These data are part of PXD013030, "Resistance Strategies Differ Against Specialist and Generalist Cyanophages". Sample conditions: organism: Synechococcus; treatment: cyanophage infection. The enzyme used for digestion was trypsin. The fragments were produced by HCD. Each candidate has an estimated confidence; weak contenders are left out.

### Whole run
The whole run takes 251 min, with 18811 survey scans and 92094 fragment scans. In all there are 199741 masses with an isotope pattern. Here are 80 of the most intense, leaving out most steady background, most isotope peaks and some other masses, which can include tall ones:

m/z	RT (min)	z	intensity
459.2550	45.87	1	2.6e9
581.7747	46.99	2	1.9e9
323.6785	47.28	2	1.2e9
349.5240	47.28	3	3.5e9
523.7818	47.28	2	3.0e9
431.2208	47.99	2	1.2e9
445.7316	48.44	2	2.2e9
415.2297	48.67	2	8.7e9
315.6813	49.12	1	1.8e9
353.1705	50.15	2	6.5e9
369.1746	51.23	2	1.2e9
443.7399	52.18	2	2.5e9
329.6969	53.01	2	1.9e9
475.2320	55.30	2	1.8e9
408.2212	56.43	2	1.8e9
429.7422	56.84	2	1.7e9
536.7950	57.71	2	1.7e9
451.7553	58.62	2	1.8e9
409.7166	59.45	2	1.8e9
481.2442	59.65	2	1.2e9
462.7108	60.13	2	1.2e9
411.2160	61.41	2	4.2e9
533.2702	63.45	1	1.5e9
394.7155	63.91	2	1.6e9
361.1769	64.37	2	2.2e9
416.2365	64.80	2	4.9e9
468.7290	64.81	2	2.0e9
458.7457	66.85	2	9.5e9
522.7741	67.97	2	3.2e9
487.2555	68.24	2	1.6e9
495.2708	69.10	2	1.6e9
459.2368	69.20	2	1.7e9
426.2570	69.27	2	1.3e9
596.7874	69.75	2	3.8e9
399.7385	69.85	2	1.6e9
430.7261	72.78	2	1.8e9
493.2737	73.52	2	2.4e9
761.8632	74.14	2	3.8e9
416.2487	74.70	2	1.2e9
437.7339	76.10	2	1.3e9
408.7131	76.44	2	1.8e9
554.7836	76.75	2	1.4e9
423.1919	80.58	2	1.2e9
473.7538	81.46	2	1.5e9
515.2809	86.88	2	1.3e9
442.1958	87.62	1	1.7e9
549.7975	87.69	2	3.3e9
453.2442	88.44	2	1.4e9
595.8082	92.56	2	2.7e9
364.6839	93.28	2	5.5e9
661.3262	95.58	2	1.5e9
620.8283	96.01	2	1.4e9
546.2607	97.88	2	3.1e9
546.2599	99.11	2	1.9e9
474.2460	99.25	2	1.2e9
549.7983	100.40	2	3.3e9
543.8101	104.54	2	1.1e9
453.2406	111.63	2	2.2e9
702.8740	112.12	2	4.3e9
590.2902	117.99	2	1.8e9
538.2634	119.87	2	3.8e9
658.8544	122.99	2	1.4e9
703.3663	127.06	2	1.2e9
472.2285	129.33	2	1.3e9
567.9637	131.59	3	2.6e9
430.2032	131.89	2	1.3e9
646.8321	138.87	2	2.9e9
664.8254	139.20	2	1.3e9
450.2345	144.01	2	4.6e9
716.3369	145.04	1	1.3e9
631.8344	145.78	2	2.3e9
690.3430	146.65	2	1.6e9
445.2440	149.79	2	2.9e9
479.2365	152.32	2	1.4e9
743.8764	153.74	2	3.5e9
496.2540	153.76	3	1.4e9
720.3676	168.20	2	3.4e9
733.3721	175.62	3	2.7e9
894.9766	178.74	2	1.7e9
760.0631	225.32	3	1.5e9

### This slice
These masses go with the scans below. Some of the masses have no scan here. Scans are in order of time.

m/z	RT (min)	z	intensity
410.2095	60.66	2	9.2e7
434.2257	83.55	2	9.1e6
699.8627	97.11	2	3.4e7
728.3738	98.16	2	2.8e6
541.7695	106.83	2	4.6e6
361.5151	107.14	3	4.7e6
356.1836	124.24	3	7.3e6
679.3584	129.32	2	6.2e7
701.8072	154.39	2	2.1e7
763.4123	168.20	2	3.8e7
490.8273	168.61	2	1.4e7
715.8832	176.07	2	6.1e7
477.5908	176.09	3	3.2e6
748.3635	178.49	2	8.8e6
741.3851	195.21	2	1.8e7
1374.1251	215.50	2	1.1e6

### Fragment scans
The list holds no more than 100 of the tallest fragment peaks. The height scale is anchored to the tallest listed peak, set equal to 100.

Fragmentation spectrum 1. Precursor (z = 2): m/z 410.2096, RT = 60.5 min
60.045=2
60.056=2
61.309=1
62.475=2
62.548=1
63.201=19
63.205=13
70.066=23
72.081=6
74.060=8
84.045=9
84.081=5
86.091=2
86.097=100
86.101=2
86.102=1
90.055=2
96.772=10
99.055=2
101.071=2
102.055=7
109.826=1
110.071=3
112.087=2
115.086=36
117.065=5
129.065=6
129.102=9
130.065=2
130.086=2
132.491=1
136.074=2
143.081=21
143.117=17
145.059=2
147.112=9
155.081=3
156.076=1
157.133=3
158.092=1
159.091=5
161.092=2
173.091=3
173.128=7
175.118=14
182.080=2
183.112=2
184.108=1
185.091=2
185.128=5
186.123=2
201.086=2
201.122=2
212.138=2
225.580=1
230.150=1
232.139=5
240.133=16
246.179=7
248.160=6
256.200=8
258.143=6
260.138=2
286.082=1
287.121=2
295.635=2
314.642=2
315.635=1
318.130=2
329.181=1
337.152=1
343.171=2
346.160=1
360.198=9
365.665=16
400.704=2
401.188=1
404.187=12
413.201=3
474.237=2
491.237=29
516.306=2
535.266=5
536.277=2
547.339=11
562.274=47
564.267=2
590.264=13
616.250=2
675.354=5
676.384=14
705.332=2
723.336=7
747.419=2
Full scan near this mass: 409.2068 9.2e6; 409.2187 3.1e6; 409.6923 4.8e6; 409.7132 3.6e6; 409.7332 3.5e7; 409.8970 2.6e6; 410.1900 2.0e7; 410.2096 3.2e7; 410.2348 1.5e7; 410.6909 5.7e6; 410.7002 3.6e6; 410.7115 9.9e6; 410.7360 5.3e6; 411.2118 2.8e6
Best match: GSIAMQGR
Estimated confidence: high, 99%
Next best: -
Matched peaks: 60.045 -> Imm-S, 84.045 -> Imm-Q-NH3, 86.097 -> Imm-L/I, 101.071 -> Imm-Q, 112.087 -> Imm-R-NH3, 117.065 -> a(2), 145.059 -> b(2), 158.092 -> y(1)-NH3, 175.118 -> y(1), 230.150 -> a(3), 232.139 -> y(2), 240.133 -> b(3)-H2O, 258.143 -> b(3), 329.181 -> b(4), 343.171 -> y(3)-NH3, 360.198 -> y(3), 491.237 -> y(4), 562.274 -> y(5), 675.354 -> y(6)

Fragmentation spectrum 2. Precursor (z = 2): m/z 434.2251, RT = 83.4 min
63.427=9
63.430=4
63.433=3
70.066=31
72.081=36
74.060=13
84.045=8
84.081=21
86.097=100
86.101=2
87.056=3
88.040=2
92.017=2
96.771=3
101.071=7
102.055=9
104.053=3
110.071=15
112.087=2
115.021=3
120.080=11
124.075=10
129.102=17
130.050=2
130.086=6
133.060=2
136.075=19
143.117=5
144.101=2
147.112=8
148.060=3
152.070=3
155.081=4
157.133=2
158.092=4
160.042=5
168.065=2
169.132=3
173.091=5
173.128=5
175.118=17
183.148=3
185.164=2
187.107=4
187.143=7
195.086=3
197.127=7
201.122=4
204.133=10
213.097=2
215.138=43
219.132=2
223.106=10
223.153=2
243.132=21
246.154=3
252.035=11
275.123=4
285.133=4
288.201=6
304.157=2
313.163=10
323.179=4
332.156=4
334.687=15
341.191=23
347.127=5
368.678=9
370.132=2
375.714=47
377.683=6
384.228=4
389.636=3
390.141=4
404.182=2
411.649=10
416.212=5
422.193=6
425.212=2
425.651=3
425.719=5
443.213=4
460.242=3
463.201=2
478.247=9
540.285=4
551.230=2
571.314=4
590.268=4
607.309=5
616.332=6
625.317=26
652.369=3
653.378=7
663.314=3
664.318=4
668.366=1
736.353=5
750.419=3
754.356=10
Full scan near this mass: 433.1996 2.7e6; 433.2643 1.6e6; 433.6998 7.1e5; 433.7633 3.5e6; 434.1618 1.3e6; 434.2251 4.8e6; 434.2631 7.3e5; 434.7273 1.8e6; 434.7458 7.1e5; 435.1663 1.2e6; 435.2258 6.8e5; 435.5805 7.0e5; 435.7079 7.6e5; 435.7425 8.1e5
Best match: LEFHHGK
Estimated confidence: high, 99%
Next best: -
Matched peaks: 84.045 -> Imm-E-H2O, 84.081 -> Imm-K-NH3, 86.097 -> Imm-L/I, 102.055 -> Imm-E, 110.071 -> Imm-H, 120.080 -> Imm-F, 129.102 -> y(1)-H2O, 130.086 -> y(1)-NH3, 147.112 -> y(1), 187.107 -> y(2)-NH3, 204.133 -> y(2), 215.138 -> a(2), 243.132 -> b(2), 313.163 -> y(5)++, 323.179 -> y(3)-H2O, 341.191 -> y(3), 368.678 -> y(6)-H2O++, 377.683 -> y(6)++, 422.193 -> internal-FHH, 460.242 -> y(4)-H2O, 478.247 -> y(4), 551.230 -> internal-EFHH, 625.317 -> y(5), 664.318 -> b(5), 736.353 -> y(6)-H2O, 754.356 -> y(6)

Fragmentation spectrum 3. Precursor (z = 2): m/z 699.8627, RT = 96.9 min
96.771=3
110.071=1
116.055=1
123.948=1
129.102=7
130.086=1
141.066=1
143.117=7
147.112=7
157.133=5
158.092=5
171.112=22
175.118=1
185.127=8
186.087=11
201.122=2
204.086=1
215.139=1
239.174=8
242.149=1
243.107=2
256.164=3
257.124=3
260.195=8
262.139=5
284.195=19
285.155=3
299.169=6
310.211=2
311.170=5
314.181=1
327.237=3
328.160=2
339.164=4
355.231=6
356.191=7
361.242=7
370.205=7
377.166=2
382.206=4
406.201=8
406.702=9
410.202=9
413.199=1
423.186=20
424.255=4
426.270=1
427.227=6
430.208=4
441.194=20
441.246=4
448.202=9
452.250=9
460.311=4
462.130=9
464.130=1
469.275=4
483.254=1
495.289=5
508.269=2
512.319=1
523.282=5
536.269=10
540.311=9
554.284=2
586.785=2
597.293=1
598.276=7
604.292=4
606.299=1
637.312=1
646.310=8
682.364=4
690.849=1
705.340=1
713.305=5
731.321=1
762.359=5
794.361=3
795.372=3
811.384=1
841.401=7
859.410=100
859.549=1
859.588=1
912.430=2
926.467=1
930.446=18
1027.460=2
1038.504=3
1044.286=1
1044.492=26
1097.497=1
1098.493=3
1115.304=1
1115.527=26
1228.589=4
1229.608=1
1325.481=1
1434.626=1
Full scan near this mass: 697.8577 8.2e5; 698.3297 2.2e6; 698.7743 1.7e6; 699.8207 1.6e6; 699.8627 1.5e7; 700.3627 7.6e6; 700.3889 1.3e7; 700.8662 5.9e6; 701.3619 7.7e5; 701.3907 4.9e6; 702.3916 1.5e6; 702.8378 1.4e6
Best match: VAIANAPGTGVADDK
Estimated confidence: fairly high, 95%
Next best: -
Matched peaks: 129.102 -> y(1)-H2O, 130.086 -> y(1)-NH3, 143.117 -> a(2), 147.112 -> y(1), 157.133 -> internal-AI-CO, 158.092 -> internal-AN-CO, 171.112 -> b(2), 185.127 -> internal-AI, 186.087 -> internal-AN, 256.164 -> internal-AIA, 257.124 -> internal-ANA, 262.139 -> y(2), 284.195 -> b(3), 299.169 -> internal-IAN, 327.237 -> a(4), 355.231 -> b(4), 370.205 -> internal-AIAN, 377.166 -> y(3), 430.208 -> y(9)++, 448.202 -> y(4), 452.250 -> b(5)-NH3, 469.275 -> b(5), 483.254 -> internal-PGTGVA, 512.319 -> a(6), 523.282 -> b(6)-NH3, 540.311 -> b(6), 604.292 -> y(6), 606.299 -> y(13)-NH3++, 690.849 -> prec-H2O++, 705.340 -> y(7), 762.359 -> y(8), 841.401 -> y(9)-H2O, 859.410 -> y(9), 912.430 -> y(10)-H2O, 930.446 -> y(10), 1027.460 -> y(11)-NH3, 1044.492 -> y(11), 1098.493 -> y(12)-NH3, 1115.527 -> y(12)

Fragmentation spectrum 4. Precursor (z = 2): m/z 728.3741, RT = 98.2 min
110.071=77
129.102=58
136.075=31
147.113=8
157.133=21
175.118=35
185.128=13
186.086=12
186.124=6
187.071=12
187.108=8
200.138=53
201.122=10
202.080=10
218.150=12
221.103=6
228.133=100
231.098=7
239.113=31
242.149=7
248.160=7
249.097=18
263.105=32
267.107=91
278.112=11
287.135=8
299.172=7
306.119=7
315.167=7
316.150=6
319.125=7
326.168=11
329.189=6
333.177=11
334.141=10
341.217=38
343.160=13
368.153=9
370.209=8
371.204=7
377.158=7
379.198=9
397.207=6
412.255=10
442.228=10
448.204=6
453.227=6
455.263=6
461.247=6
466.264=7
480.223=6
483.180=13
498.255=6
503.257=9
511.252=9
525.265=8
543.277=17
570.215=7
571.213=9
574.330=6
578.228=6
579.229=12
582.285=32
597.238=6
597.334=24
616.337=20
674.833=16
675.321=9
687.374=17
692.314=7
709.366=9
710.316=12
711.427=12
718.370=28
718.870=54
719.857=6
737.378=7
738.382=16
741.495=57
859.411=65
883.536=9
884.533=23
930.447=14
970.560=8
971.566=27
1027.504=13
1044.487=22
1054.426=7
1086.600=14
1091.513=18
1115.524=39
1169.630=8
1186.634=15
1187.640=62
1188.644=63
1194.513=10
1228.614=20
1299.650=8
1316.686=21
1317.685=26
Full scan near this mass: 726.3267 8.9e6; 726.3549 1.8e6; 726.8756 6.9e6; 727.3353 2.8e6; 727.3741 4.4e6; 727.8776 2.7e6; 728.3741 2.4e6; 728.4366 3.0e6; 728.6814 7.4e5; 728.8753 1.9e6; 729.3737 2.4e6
Against scan 3, this peptide measures about 57.02 Da heavier. Shared peaks include that scan's y(1), y(4), y(9), y(10), y(11) and y(12). Moved by the same mass: that scan's b(2) to 228.133, b(3) to 341.217, b(4) to 412.255, b(6) to 597.334.
Best match: (cam)-VAIANAPGTGVADDK
Estimated confidence: fairly high, 85%
Next best: -
Matched peaks: 129.102 -> a(1), 147.113 -> y(1), 200.138 -> a(2), 228.133 -> b(2), 299.172 -> internal-IAN, 315.167 -> internal-GTGV, 341.217 -> b(3), 343.160 -> internal-GVAD, 370.209 -> internal-AIAN, 412.255 -> b(4), 448.204 -> y(4), 597.334 -> b(6), 719.857 -> prec-NH3++, 859.411 -> y(9), 930.447 -> y(10), 1044.487 -> y(11), 1115.524 -> y(12), 1228.614 -> y(13), 1299.650 -> y(14)

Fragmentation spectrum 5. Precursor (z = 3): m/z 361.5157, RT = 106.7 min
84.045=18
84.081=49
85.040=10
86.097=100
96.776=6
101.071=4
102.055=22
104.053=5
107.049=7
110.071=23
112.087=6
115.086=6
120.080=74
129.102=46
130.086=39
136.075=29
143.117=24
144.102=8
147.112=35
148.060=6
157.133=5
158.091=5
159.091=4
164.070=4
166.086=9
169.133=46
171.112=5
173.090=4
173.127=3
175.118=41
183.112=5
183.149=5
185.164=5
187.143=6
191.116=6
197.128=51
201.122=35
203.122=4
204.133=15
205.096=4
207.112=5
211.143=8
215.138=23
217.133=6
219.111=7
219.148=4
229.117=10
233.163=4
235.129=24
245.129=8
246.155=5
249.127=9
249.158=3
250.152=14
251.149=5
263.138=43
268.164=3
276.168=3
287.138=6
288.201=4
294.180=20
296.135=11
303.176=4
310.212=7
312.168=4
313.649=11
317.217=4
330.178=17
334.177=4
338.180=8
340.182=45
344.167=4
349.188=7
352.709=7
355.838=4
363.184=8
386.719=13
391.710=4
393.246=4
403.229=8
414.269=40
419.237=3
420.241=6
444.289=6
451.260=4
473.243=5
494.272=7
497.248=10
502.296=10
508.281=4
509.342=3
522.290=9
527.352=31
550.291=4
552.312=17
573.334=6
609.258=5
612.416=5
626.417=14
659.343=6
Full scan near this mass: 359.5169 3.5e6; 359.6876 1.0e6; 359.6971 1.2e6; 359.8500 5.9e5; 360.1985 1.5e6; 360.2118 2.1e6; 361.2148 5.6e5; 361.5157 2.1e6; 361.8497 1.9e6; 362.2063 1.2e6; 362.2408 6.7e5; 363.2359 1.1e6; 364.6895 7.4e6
Best match: M(ox)YLHEVFK
Estimated confidence: high, 99%
Next best: -
Matched peaks: 84.045 -> Imm-E-H2O, 84.081 -> Imm-K-NH3, 86.097 -> Imm-L/I, 102.055 -> Imm-E, 104.053 -> Imm-M, 110.071 -> Imm-H, 120.080 -> Imm-F, 129.102 -> y(1)-H2O, 130.086 -> y(1)-NH3, 136.075 -> Imm-Y, 147.112 -> y(1), 197.128 -> y(3)++, 276.168 -> y(2)-H2O, 294.180 -> y(2), 330.178 -> y(5)++, 340.182 -> prec-CH4SO+++, 355.838 -> prec-NH3+++, 386.719 -> y(6)++, 393.246 -> y(3), 497.248 -> b(4)-CH4SO, 522.290 -> y(4), 659.343 -> y(5)

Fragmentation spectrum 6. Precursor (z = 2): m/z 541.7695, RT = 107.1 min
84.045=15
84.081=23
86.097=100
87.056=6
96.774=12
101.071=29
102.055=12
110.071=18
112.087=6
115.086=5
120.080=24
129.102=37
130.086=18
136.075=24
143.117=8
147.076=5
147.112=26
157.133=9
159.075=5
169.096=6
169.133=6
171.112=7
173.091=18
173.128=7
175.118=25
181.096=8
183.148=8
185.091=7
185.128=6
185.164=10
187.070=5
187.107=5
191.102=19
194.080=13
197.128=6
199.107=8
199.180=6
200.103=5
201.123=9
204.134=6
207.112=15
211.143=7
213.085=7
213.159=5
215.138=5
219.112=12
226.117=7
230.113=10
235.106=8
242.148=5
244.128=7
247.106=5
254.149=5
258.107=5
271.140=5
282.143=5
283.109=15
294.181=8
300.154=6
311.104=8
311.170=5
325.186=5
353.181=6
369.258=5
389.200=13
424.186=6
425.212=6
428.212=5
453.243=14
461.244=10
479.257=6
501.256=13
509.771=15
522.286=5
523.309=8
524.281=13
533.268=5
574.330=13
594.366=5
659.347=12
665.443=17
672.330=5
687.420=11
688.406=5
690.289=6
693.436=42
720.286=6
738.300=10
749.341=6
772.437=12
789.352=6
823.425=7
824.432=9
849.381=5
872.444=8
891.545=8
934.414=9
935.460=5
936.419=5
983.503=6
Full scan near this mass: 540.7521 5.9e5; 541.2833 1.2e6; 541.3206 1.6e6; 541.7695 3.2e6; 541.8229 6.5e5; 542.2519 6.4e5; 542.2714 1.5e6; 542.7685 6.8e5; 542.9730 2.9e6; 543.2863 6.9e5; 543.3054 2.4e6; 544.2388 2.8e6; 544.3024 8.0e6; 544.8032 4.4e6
The same neutral mass as scan 5, at another charge and at about the same time. The peaks in common include that scan's y(1), y(2), y(4) and y(5).
Best match: M(ox)YLHEVFK
Estimated confidence: high, 99%
Next best: -
Matched peaks: 84.045 -> Imm-E-H2O, 84.081 -> Imm-K-NH3, 86.097 -> Imm-L/I, 102.055 -> Imm-E, 110.071 -> Imm-H, 120.080 -> Imm-F, 129.102 -> y(1)-H2O, 130.086 -> y(1)-NH3, 136.075 -> Imm-Y, 147.112 -> y(1), 247.106 -> b(2)-CH4SO, 283.109 -> a(2), 294.181 -> y(2), 311.104 -> b(2), 424.186 -> b(3), 479.257 -> internal-LHEV, 509.771 -> prec-CH4SO++, 522.286 -> y(4), 659.347 -> y(5), 690.289 -> b(5), 772.437 -> y(6), 789.352 -> b(6), 936.419 -> b(7)

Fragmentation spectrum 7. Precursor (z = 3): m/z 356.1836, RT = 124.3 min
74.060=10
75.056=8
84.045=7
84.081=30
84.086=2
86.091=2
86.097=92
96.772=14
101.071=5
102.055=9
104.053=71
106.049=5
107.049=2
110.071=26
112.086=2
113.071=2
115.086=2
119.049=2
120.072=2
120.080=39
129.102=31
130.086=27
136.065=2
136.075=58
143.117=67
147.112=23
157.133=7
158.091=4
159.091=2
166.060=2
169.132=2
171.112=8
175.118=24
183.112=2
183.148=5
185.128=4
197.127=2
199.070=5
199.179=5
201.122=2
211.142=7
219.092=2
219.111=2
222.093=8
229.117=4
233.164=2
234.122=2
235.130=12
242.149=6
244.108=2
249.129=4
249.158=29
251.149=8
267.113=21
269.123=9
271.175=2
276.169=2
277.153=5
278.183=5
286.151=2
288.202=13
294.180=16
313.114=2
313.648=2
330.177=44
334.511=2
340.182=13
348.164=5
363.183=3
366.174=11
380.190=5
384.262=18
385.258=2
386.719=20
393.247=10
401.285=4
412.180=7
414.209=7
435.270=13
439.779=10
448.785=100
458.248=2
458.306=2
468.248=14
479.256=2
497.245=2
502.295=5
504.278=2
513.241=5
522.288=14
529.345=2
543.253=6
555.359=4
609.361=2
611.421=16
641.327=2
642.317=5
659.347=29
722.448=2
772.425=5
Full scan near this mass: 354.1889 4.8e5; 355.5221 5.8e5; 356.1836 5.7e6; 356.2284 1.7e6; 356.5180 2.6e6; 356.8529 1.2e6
Against scan 6, the neutral mass is about 16.00 Da lighter. The peaks in common include that scan's y(1), y(2), y(4), y(5) and y(6).
Best match: MYLHEVFK
Estimated confidence: high, 99%
Next best: -
Matched peaks: 74.060 -> y(1)++, 84.045 -> Imm-E-H2O, 84.081 -> Imm-K-NH3, 86.097 -> Imm-L/I, 102.055 -> Imm-E, 104.053 -> Imm-M, 110.071 -> Imm-H, 120.080 -> Imm-F, 129.102 -> y(1)-H2O, 130.086 -> y(1)-NH3, 136.075 -> Imm-Y, 147.112 -> y(1), 197.127 -> y(3)++, 201.122 -> internal-EV-CO, 229.117 -> internal-EV, 251.149 -> internal-LH, 267.113 -> a(2), 276.169 -> y(2)-H2O, 277.153 -> y(2)-NH3, 294.180 -> y(2), 330.177 -> y(5)++, 348.164 -> internal-HEV-H2O, 366.174 -> internal-HEV, 380.190 -> internal-LHE, 386.719 -> y(6)++, 393.247 -> y(3), 414.209 -> internal-YLH, 468.248 -> y(7)++, 479.256 -> internal-LHEV, 504.278 -> y(4)-H2O, 513.241 -> internal-HEVF, 522.288 -> y(4), 543.253 -> internal-YLHE, 642.317 -> y(5)-NH3, 659.347 -> y(5), 772.425 -> y(6)

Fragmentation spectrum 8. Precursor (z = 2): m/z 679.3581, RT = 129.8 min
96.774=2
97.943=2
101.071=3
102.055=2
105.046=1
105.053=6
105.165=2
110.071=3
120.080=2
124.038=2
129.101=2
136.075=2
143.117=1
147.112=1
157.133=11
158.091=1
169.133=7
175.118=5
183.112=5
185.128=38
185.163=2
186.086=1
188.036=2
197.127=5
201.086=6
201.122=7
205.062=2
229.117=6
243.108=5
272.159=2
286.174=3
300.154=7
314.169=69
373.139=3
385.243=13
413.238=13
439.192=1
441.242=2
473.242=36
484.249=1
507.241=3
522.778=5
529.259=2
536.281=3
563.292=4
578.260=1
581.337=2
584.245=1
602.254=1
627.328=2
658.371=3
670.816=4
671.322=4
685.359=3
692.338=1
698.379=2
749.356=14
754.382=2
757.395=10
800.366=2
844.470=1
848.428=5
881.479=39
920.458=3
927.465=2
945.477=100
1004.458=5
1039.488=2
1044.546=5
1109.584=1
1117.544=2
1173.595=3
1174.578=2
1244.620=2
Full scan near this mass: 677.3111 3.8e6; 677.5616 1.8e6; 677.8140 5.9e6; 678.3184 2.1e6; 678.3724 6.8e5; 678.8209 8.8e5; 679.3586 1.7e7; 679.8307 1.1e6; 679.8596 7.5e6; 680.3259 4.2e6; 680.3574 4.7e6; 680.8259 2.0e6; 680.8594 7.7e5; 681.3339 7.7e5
Best match: none found

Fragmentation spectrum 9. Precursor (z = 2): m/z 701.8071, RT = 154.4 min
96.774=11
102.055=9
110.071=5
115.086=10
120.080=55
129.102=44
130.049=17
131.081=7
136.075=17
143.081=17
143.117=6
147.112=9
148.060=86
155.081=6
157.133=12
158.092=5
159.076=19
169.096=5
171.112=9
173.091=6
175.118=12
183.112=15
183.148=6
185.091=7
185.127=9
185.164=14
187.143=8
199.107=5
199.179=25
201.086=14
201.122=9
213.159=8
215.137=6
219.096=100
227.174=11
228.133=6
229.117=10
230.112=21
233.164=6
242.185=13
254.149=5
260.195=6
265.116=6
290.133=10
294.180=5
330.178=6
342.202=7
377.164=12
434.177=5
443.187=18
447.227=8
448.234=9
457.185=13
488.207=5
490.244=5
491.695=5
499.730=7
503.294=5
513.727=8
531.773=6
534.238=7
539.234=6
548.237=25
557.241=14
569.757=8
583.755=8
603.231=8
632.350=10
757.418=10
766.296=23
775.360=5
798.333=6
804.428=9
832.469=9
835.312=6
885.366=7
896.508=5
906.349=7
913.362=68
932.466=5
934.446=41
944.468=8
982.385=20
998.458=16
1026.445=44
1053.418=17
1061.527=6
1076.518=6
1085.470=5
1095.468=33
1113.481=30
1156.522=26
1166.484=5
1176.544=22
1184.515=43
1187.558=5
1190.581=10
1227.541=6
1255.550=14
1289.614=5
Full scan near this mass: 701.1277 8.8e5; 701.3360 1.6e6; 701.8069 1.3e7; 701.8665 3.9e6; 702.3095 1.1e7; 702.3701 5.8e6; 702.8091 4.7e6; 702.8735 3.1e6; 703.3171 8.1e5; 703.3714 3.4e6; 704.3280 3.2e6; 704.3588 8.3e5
Best match: DTDRDYFLSAAE
Estimated confidence: high, 99%
Next best: -
Matched peaks: 102.055 -> Imm-E, 115.086 -> internal-AA-CO, 120.080 -> Imm-F, 130.049 -> y(1)-H2O, 131.081 -> internal-SA-CO, 136.075 -> Imm-Y, 143.081 -> internal-AA, 148.060 -> y(1), 159.076 -> internal-SA, 183.112 -> internal-LS-H2O, 201.086 -> y(2)-H2O, 201.122 -> internal-LS, 219.096 -> y(2), 230.112 -> internal-SAA, 290.133 -> y(3), 377.164 -> y(4), 457.185 -> b(7)++, 488.207 -> b(4), 490.244 -> y(5), 513.727 -> b(8)++, 548.237 -> b(9)-H2O++, 557.241 -> b(9)++, 583.755 -> b(10)-H2O++, 603.231 -> b(5), 766.296 -> b(6), 885.366 -> a(7), 913.362 -> b(7), 998.458 -> a(8), 1026.445 -> b(8), 1095.468 -> b(9)-H2O, 1113.481 -> b(9), 1156.522 -> a(10), 1184.515 -> b(10), 1255.550 -> b(11)

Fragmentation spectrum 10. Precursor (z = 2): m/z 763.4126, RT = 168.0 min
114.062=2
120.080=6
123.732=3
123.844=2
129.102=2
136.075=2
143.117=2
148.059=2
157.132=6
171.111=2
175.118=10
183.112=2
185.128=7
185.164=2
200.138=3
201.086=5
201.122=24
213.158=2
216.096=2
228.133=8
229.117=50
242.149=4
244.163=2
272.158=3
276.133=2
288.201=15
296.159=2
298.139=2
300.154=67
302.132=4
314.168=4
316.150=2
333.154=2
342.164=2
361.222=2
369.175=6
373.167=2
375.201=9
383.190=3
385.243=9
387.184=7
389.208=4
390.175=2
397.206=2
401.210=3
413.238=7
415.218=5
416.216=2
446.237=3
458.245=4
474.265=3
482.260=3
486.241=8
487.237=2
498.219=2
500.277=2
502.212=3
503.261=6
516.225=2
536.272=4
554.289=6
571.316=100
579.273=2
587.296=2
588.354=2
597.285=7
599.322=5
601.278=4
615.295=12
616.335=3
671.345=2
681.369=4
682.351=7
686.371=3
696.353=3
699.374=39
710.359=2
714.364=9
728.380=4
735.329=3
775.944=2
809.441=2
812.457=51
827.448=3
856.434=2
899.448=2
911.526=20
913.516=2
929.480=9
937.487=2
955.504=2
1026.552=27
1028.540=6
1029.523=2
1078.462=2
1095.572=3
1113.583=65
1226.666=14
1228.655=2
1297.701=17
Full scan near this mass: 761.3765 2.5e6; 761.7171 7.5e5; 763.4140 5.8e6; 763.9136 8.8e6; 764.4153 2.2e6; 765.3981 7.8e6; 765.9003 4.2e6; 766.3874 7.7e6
Best match: none found

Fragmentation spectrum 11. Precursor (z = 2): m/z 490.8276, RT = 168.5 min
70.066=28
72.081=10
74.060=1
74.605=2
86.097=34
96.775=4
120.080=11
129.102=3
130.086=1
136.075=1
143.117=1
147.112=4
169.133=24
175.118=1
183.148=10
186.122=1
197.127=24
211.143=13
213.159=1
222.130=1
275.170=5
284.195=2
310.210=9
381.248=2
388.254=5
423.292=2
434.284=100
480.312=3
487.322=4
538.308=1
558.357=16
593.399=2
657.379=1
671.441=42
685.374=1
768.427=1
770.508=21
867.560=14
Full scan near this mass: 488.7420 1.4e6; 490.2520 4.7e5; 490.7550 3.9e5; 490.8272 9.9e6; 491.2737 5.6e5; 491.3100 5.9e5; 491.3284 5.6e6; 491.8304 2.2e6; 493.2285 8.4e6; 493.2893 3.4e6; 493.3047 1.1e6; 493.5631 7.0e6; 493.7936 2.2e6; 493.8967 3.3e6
Best match: IPVLAVIGAK
Estimated confidence: high, 99%
Next best: -
Matched peaks: 70.066 -> Imm-P, 72.081 -> Imm-V, 86.097 -> Imm-L/I, 129.102 -> y(1)-H2O, 130.086 -> y(1)-NH3, 147.112 -> y(1), 169.133 -> internal-PV-CO, 183.148 -> a(2), 197.127 -> internal-PV, 211.143 -> b(2), 213.159 -> internal-VL, 275.170 -> y(3), 284.195 -> internal-VLA, 310.210 -> b(3), 381.248 -> internal-PVLA, 388.254 -> y(4), 423.292 -> b(4), 434.284 -> y(9)++, 480.312 -> internal-PVLAV, 487.322 -> y(5), 558.357 -> y(6), 593.399 -> b(6), 671.441 -> y(7), 770.508 -> y(8), 867.560 -> y(9)

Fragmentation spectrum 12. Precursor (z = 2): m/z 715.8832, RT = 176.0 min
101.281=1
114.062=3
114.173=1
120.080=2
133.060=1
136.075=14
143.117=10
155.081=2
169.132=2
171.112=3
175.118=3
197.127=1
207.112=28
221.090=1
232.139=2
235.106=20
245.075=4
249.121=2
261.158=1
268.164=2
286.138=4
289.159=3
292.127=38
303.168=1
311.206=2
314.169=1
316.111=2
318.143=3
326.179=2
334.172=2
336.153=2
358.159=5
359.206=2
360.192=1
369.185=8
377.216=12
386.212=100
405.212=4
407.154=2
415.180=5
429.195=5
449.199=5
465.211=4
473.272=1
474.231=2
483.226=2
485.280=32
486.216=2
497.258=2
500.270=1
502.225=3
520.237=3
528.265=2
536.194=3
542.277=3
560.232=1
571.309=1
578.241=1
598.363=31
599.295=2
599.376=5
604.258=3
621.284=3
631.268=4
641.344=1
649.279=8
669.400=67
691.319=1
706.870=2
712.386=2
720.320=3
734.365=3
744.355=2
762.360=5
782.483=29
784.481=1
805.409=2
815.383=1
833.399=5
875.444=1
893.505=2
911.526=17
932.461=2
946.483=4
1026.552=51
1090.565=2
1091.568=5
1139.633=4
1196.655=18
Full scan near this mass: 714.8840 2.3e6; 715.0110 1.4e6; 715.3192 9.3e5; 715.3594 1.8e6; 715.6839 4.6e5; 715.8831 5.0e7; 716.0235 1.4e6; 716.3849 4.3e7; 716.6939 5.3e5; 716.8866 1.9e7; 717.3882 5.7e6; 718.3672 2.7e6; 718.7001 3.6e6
Best match: AYGIDEIALVPGGR
Estimated confidence: high, 99%
Next best: -
Matched peaks: 136.075 -> Imm-Y, 143.117 -> internal-GI-CO, 155.081 -> internal-PG, 169.132 -> internal-VP-CO, 171.112 -> internal-GI, 175.118 -> y(1), 197.127 -> internal-VP, 207.112 -> a(2), 221.090 -> internal-YG, 232.139 -> y(2), 235.106 -> b(2), 245.075 -> internal-DE, 286.138 -> internal-GID, 289.159 -> y(3), 292.127 -> b(3), 314.169 -> internal-EIA, 334.172 -> internal-YGI, 358.159 -> internal-IDE, 369.185 -> y(4)-NH3, 377.216 -> a(4), 386.212 -> y(4), 405.212 -> b(4), 415.180 -> internal-GIDE, 429.195 -> internal-DEIA, 449.199 -> internal-YGID, 485.280 -> y(5), 502.225 -> b(5)-H2O, 520.237 -> b(5), 598.363 -> y(6), 621.284 -> a(6), 631.268 -> b(6)-H2O, 649.279 -> b(6), 669.400 -> y(7), 706.870 -> prec-H2O++, 734.365 -> a(7), 744.355 -> b(7)-H2O, 762.360 -> b(7), 782.483 -> y(8), 805.409 -> a(8), 815.383 -> b(8)-H2O, 833.399 -> b(8), 911.526 -> y(9), 946.483 -> b(9), 1026.552 -> y(10), 1139.633 -> y(11), 1196.655 -> y(12)

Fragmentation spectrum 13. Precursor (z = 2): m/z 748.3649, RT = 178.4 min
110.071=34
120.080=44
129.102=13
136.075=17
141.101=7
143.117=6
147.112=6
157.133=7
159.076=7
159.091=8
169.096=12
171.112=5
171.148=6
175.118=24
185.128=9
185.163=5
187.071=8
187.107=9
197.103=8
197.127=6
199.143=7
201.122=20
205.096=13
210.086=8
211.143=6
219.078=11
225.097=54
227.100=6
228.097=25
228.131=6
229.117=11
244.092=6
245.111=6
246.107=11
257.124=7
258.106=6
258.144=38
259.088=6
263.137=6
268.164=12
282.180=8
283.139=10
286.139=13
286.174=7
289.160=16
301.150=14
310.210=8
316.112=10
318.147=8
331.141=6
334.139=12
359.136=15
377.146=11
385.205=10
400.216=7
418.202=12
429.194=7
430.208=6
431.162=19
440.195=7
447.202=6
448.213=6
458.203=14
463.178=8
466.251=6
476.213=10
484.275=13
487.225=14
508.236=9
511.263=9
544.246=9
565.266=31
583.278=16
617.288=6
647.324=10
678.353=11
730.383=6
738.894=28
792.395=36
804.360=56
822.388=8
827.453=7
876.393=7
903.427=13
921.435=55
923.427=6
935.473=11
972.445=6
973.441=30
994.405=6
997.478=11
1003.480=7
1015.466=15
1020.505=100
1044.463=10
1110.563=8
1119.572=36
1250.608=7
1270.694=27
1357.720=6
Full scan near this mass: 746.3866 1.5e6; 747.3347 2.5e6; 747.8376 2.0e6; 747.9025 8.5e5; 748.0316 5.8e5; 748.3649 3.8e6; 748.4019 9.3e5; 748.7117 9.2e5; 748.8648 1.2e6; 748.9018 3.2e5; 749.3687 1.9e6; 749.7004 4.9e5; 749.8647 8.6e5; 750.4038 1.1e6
Best match: GTSMVVENIFENR
Estimated confidence: high, 99%
Next best: -
Matched peaks: 120.080 -> Imm-F, 159.076 -> b(2), 175.118 -> y(1), 228.097 -> b(3)-H2O, 246.107 -> b(3), 289.160 -> y(2), 318.147 -> internal-SMV, 359.136 -> b(4)-H2O, 377.146 -> b(4), 418.202 -> y(3), 458.203 -> b(5)-H2O, 476.213 -> b(5), 565.266 -> y(4), 678.353 -> y(5), 792.395 -> y(6), 903.427 -> y(7)-H2O, 921.435 -> y(7), 1003.480 -> y(8)-NH3, 1020.505 -> y(8), 1119.572 -> y(9), 1250.608 -> y(10)

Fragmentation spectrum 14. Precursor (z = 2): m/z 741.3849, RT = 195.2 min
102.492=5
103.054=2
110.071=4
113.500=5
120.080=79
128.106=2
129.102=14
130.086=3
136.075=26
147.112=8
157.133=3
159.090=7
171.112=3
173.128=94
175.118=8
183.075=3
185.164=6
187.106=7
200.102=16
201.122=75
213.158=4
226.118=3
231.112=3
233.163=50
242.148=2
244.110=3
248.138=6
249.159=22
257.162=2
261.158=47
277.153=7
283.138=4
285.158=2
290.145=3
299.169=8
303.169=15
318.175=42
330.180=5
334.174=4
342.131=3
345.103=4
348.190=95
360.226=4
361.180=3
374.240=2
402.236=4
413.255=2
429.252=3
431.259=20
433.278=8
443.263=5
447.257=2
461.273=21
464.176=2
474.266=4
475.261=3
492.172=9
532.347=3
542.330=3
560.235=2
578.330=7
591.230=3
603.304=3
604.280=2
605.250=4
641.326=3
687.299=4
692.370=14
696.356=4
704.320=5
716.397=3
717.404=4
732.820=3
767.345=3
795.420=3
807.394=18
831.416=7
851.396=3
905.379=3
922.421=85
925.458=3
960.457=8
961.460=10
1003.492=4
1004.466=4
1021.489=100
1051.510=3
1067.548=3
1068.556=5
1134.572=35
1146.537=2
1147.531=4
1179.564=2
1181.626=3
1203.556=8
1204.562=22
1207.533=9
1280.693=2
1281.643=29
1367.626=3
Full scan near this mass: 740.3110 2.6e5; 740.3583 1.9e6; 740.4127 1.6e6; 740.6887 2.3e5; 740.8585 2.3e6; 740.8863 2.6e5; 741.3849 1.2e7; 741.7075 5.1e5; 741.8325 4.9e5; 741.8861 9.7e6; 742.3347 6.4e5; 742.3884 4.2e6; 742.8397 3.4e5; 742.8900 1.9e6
Best match: SIFLVDDNFIGNK
Estimated confidence: high, 99%
Next best: -
Matched peaks: 120.080 -> Imm-F, 129.102 -> y(1)-H2O, 130.086 -> y(1)-NH3, 147.112 -> y(1), 171.112 -> internal-IG, 173.128 -> a(2), 185.164 -> internal-LV-CO, 201.122 -> b(2), 213.158 -> internal-LV, 261.158 -> y(2), 318.175 -> y(3), 330.180 -> b(3)-H2O, 345.103 -> internal-DDN, 348.190 -> b(3), 360.226 -> internal-FLV, 374.240 -> internal-IFL, 431.259 -> y(4), 433.278 -> a(4), 443.263 -> b(4)-H2O, 461.273 -> b(4), 492.172 -> internal-DDNF, 542.330 -> b(5)-H2O, 578.330 -> y(5), 641.326 -> y(11)++, 692.370 -> y(6), 807.394 -> y(7), 922.421 -> y(8), 1004.466 -> y(9)-NH3, 1021.489 -> y(9), 1051.510 -> b(9), 1134.572 -> y(10), 1281.643 -> y(11)

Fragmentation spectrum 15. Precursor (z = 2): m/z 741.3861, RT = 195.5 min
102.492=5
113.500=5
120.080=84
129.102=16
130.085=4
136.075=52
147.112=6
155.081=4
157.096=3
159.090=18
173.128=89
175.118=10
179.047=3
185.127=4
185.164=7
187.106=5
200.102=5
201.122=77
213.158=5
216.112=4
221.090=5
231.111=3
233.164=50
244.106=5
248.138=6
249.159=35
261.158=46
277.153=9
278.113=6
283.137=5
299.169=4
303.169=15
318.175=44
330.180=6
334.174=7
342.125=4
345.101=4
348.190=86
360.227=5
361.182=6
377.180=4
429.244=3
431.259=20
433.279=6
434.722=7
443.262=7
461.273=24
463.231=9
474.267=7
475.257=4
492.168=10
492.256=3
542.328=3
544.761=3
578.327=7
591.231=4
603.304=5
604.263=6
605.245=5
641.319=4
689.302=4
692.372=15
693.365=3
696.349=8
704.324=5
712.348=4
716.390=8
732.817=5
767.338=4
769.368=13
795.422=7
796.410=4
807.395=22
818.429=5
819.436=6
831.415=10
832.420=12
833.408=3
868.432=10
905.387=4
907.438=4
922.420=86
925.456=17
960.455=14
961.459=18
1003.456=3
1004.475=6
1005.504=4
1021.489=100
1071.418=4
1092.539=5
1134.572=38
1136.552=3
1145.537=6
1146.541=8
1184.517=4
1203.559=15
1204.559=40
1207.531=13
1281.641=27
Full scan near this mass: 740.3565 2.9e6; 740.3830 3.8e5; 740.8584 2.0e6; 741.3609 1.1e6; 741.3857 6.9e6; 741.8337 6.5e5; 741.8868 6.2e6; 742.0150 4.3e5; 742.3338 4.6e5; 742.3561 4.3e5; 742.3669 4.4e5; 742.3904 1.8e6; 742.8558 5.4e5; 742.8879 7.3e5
The same precursor as scan 14 and at about the same time. The peaks in common include scan 14's y(5), y(6), y(7), y(8), y(9), y(10), y(11) and y(11)++.
Best match: SIFLVDDNFIGNK
Estimated confidence: high, 99%
Next best: -
Matched peaks: 120.080 -> Imm-F, 129.102 -> y(1)-H2O, 130.085 -> y(1)-NH3, 147.112 -> y(1), 173.128 -> a(2), 185.164 -> internal-LV-CO, 201.122 -> b(2), 213.158 -> internal-LV, 233.164 -> internal-IF-CO, 261.158 -> internal-IF, 318.175 -> y(3), 330.180 -> b(3)-H2O, 345.101 -> internal-DDN, 348.190 -> b(3), 360.227 -> internal-FLV, 431.259 -> y(4), 433.279 -> a(4), 443.262 -> b(4)-H2O, 461.273 -> b(4), 492.168 -> internal-DDNF, 542.328 -> b(5)-H2O, 578.327 -> y(5), 641.319 -> y(11)++, 692.372 -> y(6), 807.395 -> y(7), 905.387 -> y(8)-NH3, 922.420 -> y(8), 1021.489 -> y(9), 1134.572 -> y(10), 1281.641 -> y(11)

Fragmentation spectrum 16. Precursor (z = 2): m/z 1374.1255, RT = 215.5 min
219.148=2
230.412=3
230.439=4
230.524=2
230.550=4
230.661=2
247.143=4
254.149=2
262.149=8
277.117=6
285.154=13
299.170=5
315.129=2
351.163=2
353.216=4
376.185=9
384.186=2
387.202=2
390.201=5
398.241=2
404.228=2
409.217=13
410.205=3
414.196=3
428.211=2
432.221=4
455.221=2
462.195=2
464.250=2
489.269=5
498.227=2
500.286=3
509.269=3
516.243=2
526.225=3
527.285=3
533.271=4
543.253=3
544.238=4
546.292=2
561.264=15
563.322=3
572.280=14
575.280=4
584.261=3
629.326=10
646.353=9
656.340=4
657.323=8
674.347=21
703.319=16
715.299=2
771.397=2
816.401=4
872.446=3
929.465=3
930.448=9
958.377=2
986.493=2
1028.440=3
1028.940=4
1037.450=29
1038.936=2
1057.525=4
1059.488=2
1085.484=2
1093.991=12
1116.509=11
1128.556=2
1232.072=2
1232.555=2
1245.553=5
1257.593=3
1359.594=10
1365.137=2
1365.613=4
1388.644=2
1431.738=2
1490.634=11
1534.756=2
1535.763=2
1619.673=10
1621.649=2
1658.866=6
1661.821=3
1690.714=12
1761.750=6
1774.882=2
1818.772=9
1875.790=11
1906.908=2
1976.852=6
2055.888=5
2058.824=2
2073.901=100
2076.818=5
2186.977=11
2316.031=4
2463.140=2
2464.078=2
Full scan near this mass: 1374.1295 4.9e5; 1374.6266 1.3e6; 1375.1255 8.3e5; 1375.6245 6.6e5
Best match: not identified

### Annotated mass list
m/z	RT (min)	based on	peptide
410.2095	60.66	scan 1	GSIAMQGR
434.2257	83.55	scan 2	LEFHHGK
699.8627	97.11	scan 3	VAIANAPGTGVADDK
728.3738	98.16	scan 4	(cam)-VAIANAPGTGVADDK
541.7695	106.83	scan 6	M(ox)YLHEVFK
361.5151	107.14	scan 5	M(ox)YLHEVFK
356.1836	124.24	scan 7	MYLHEVFK
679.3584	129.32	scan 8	not assigned
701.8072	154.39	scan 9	DTDRDYFLSAAE
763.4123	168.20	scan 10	not assigned
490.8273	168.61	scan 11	IPVLAVIGAK
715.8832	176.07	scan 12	AYGIDEIALVPGGR
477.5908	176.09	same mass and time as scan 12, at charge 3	AYGIDEIALVPGGR
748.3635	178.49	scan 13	GTSMVVENIFENR
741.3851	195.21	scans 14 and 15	SIFLVDDNFIGNK
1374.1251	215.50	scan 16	not assigned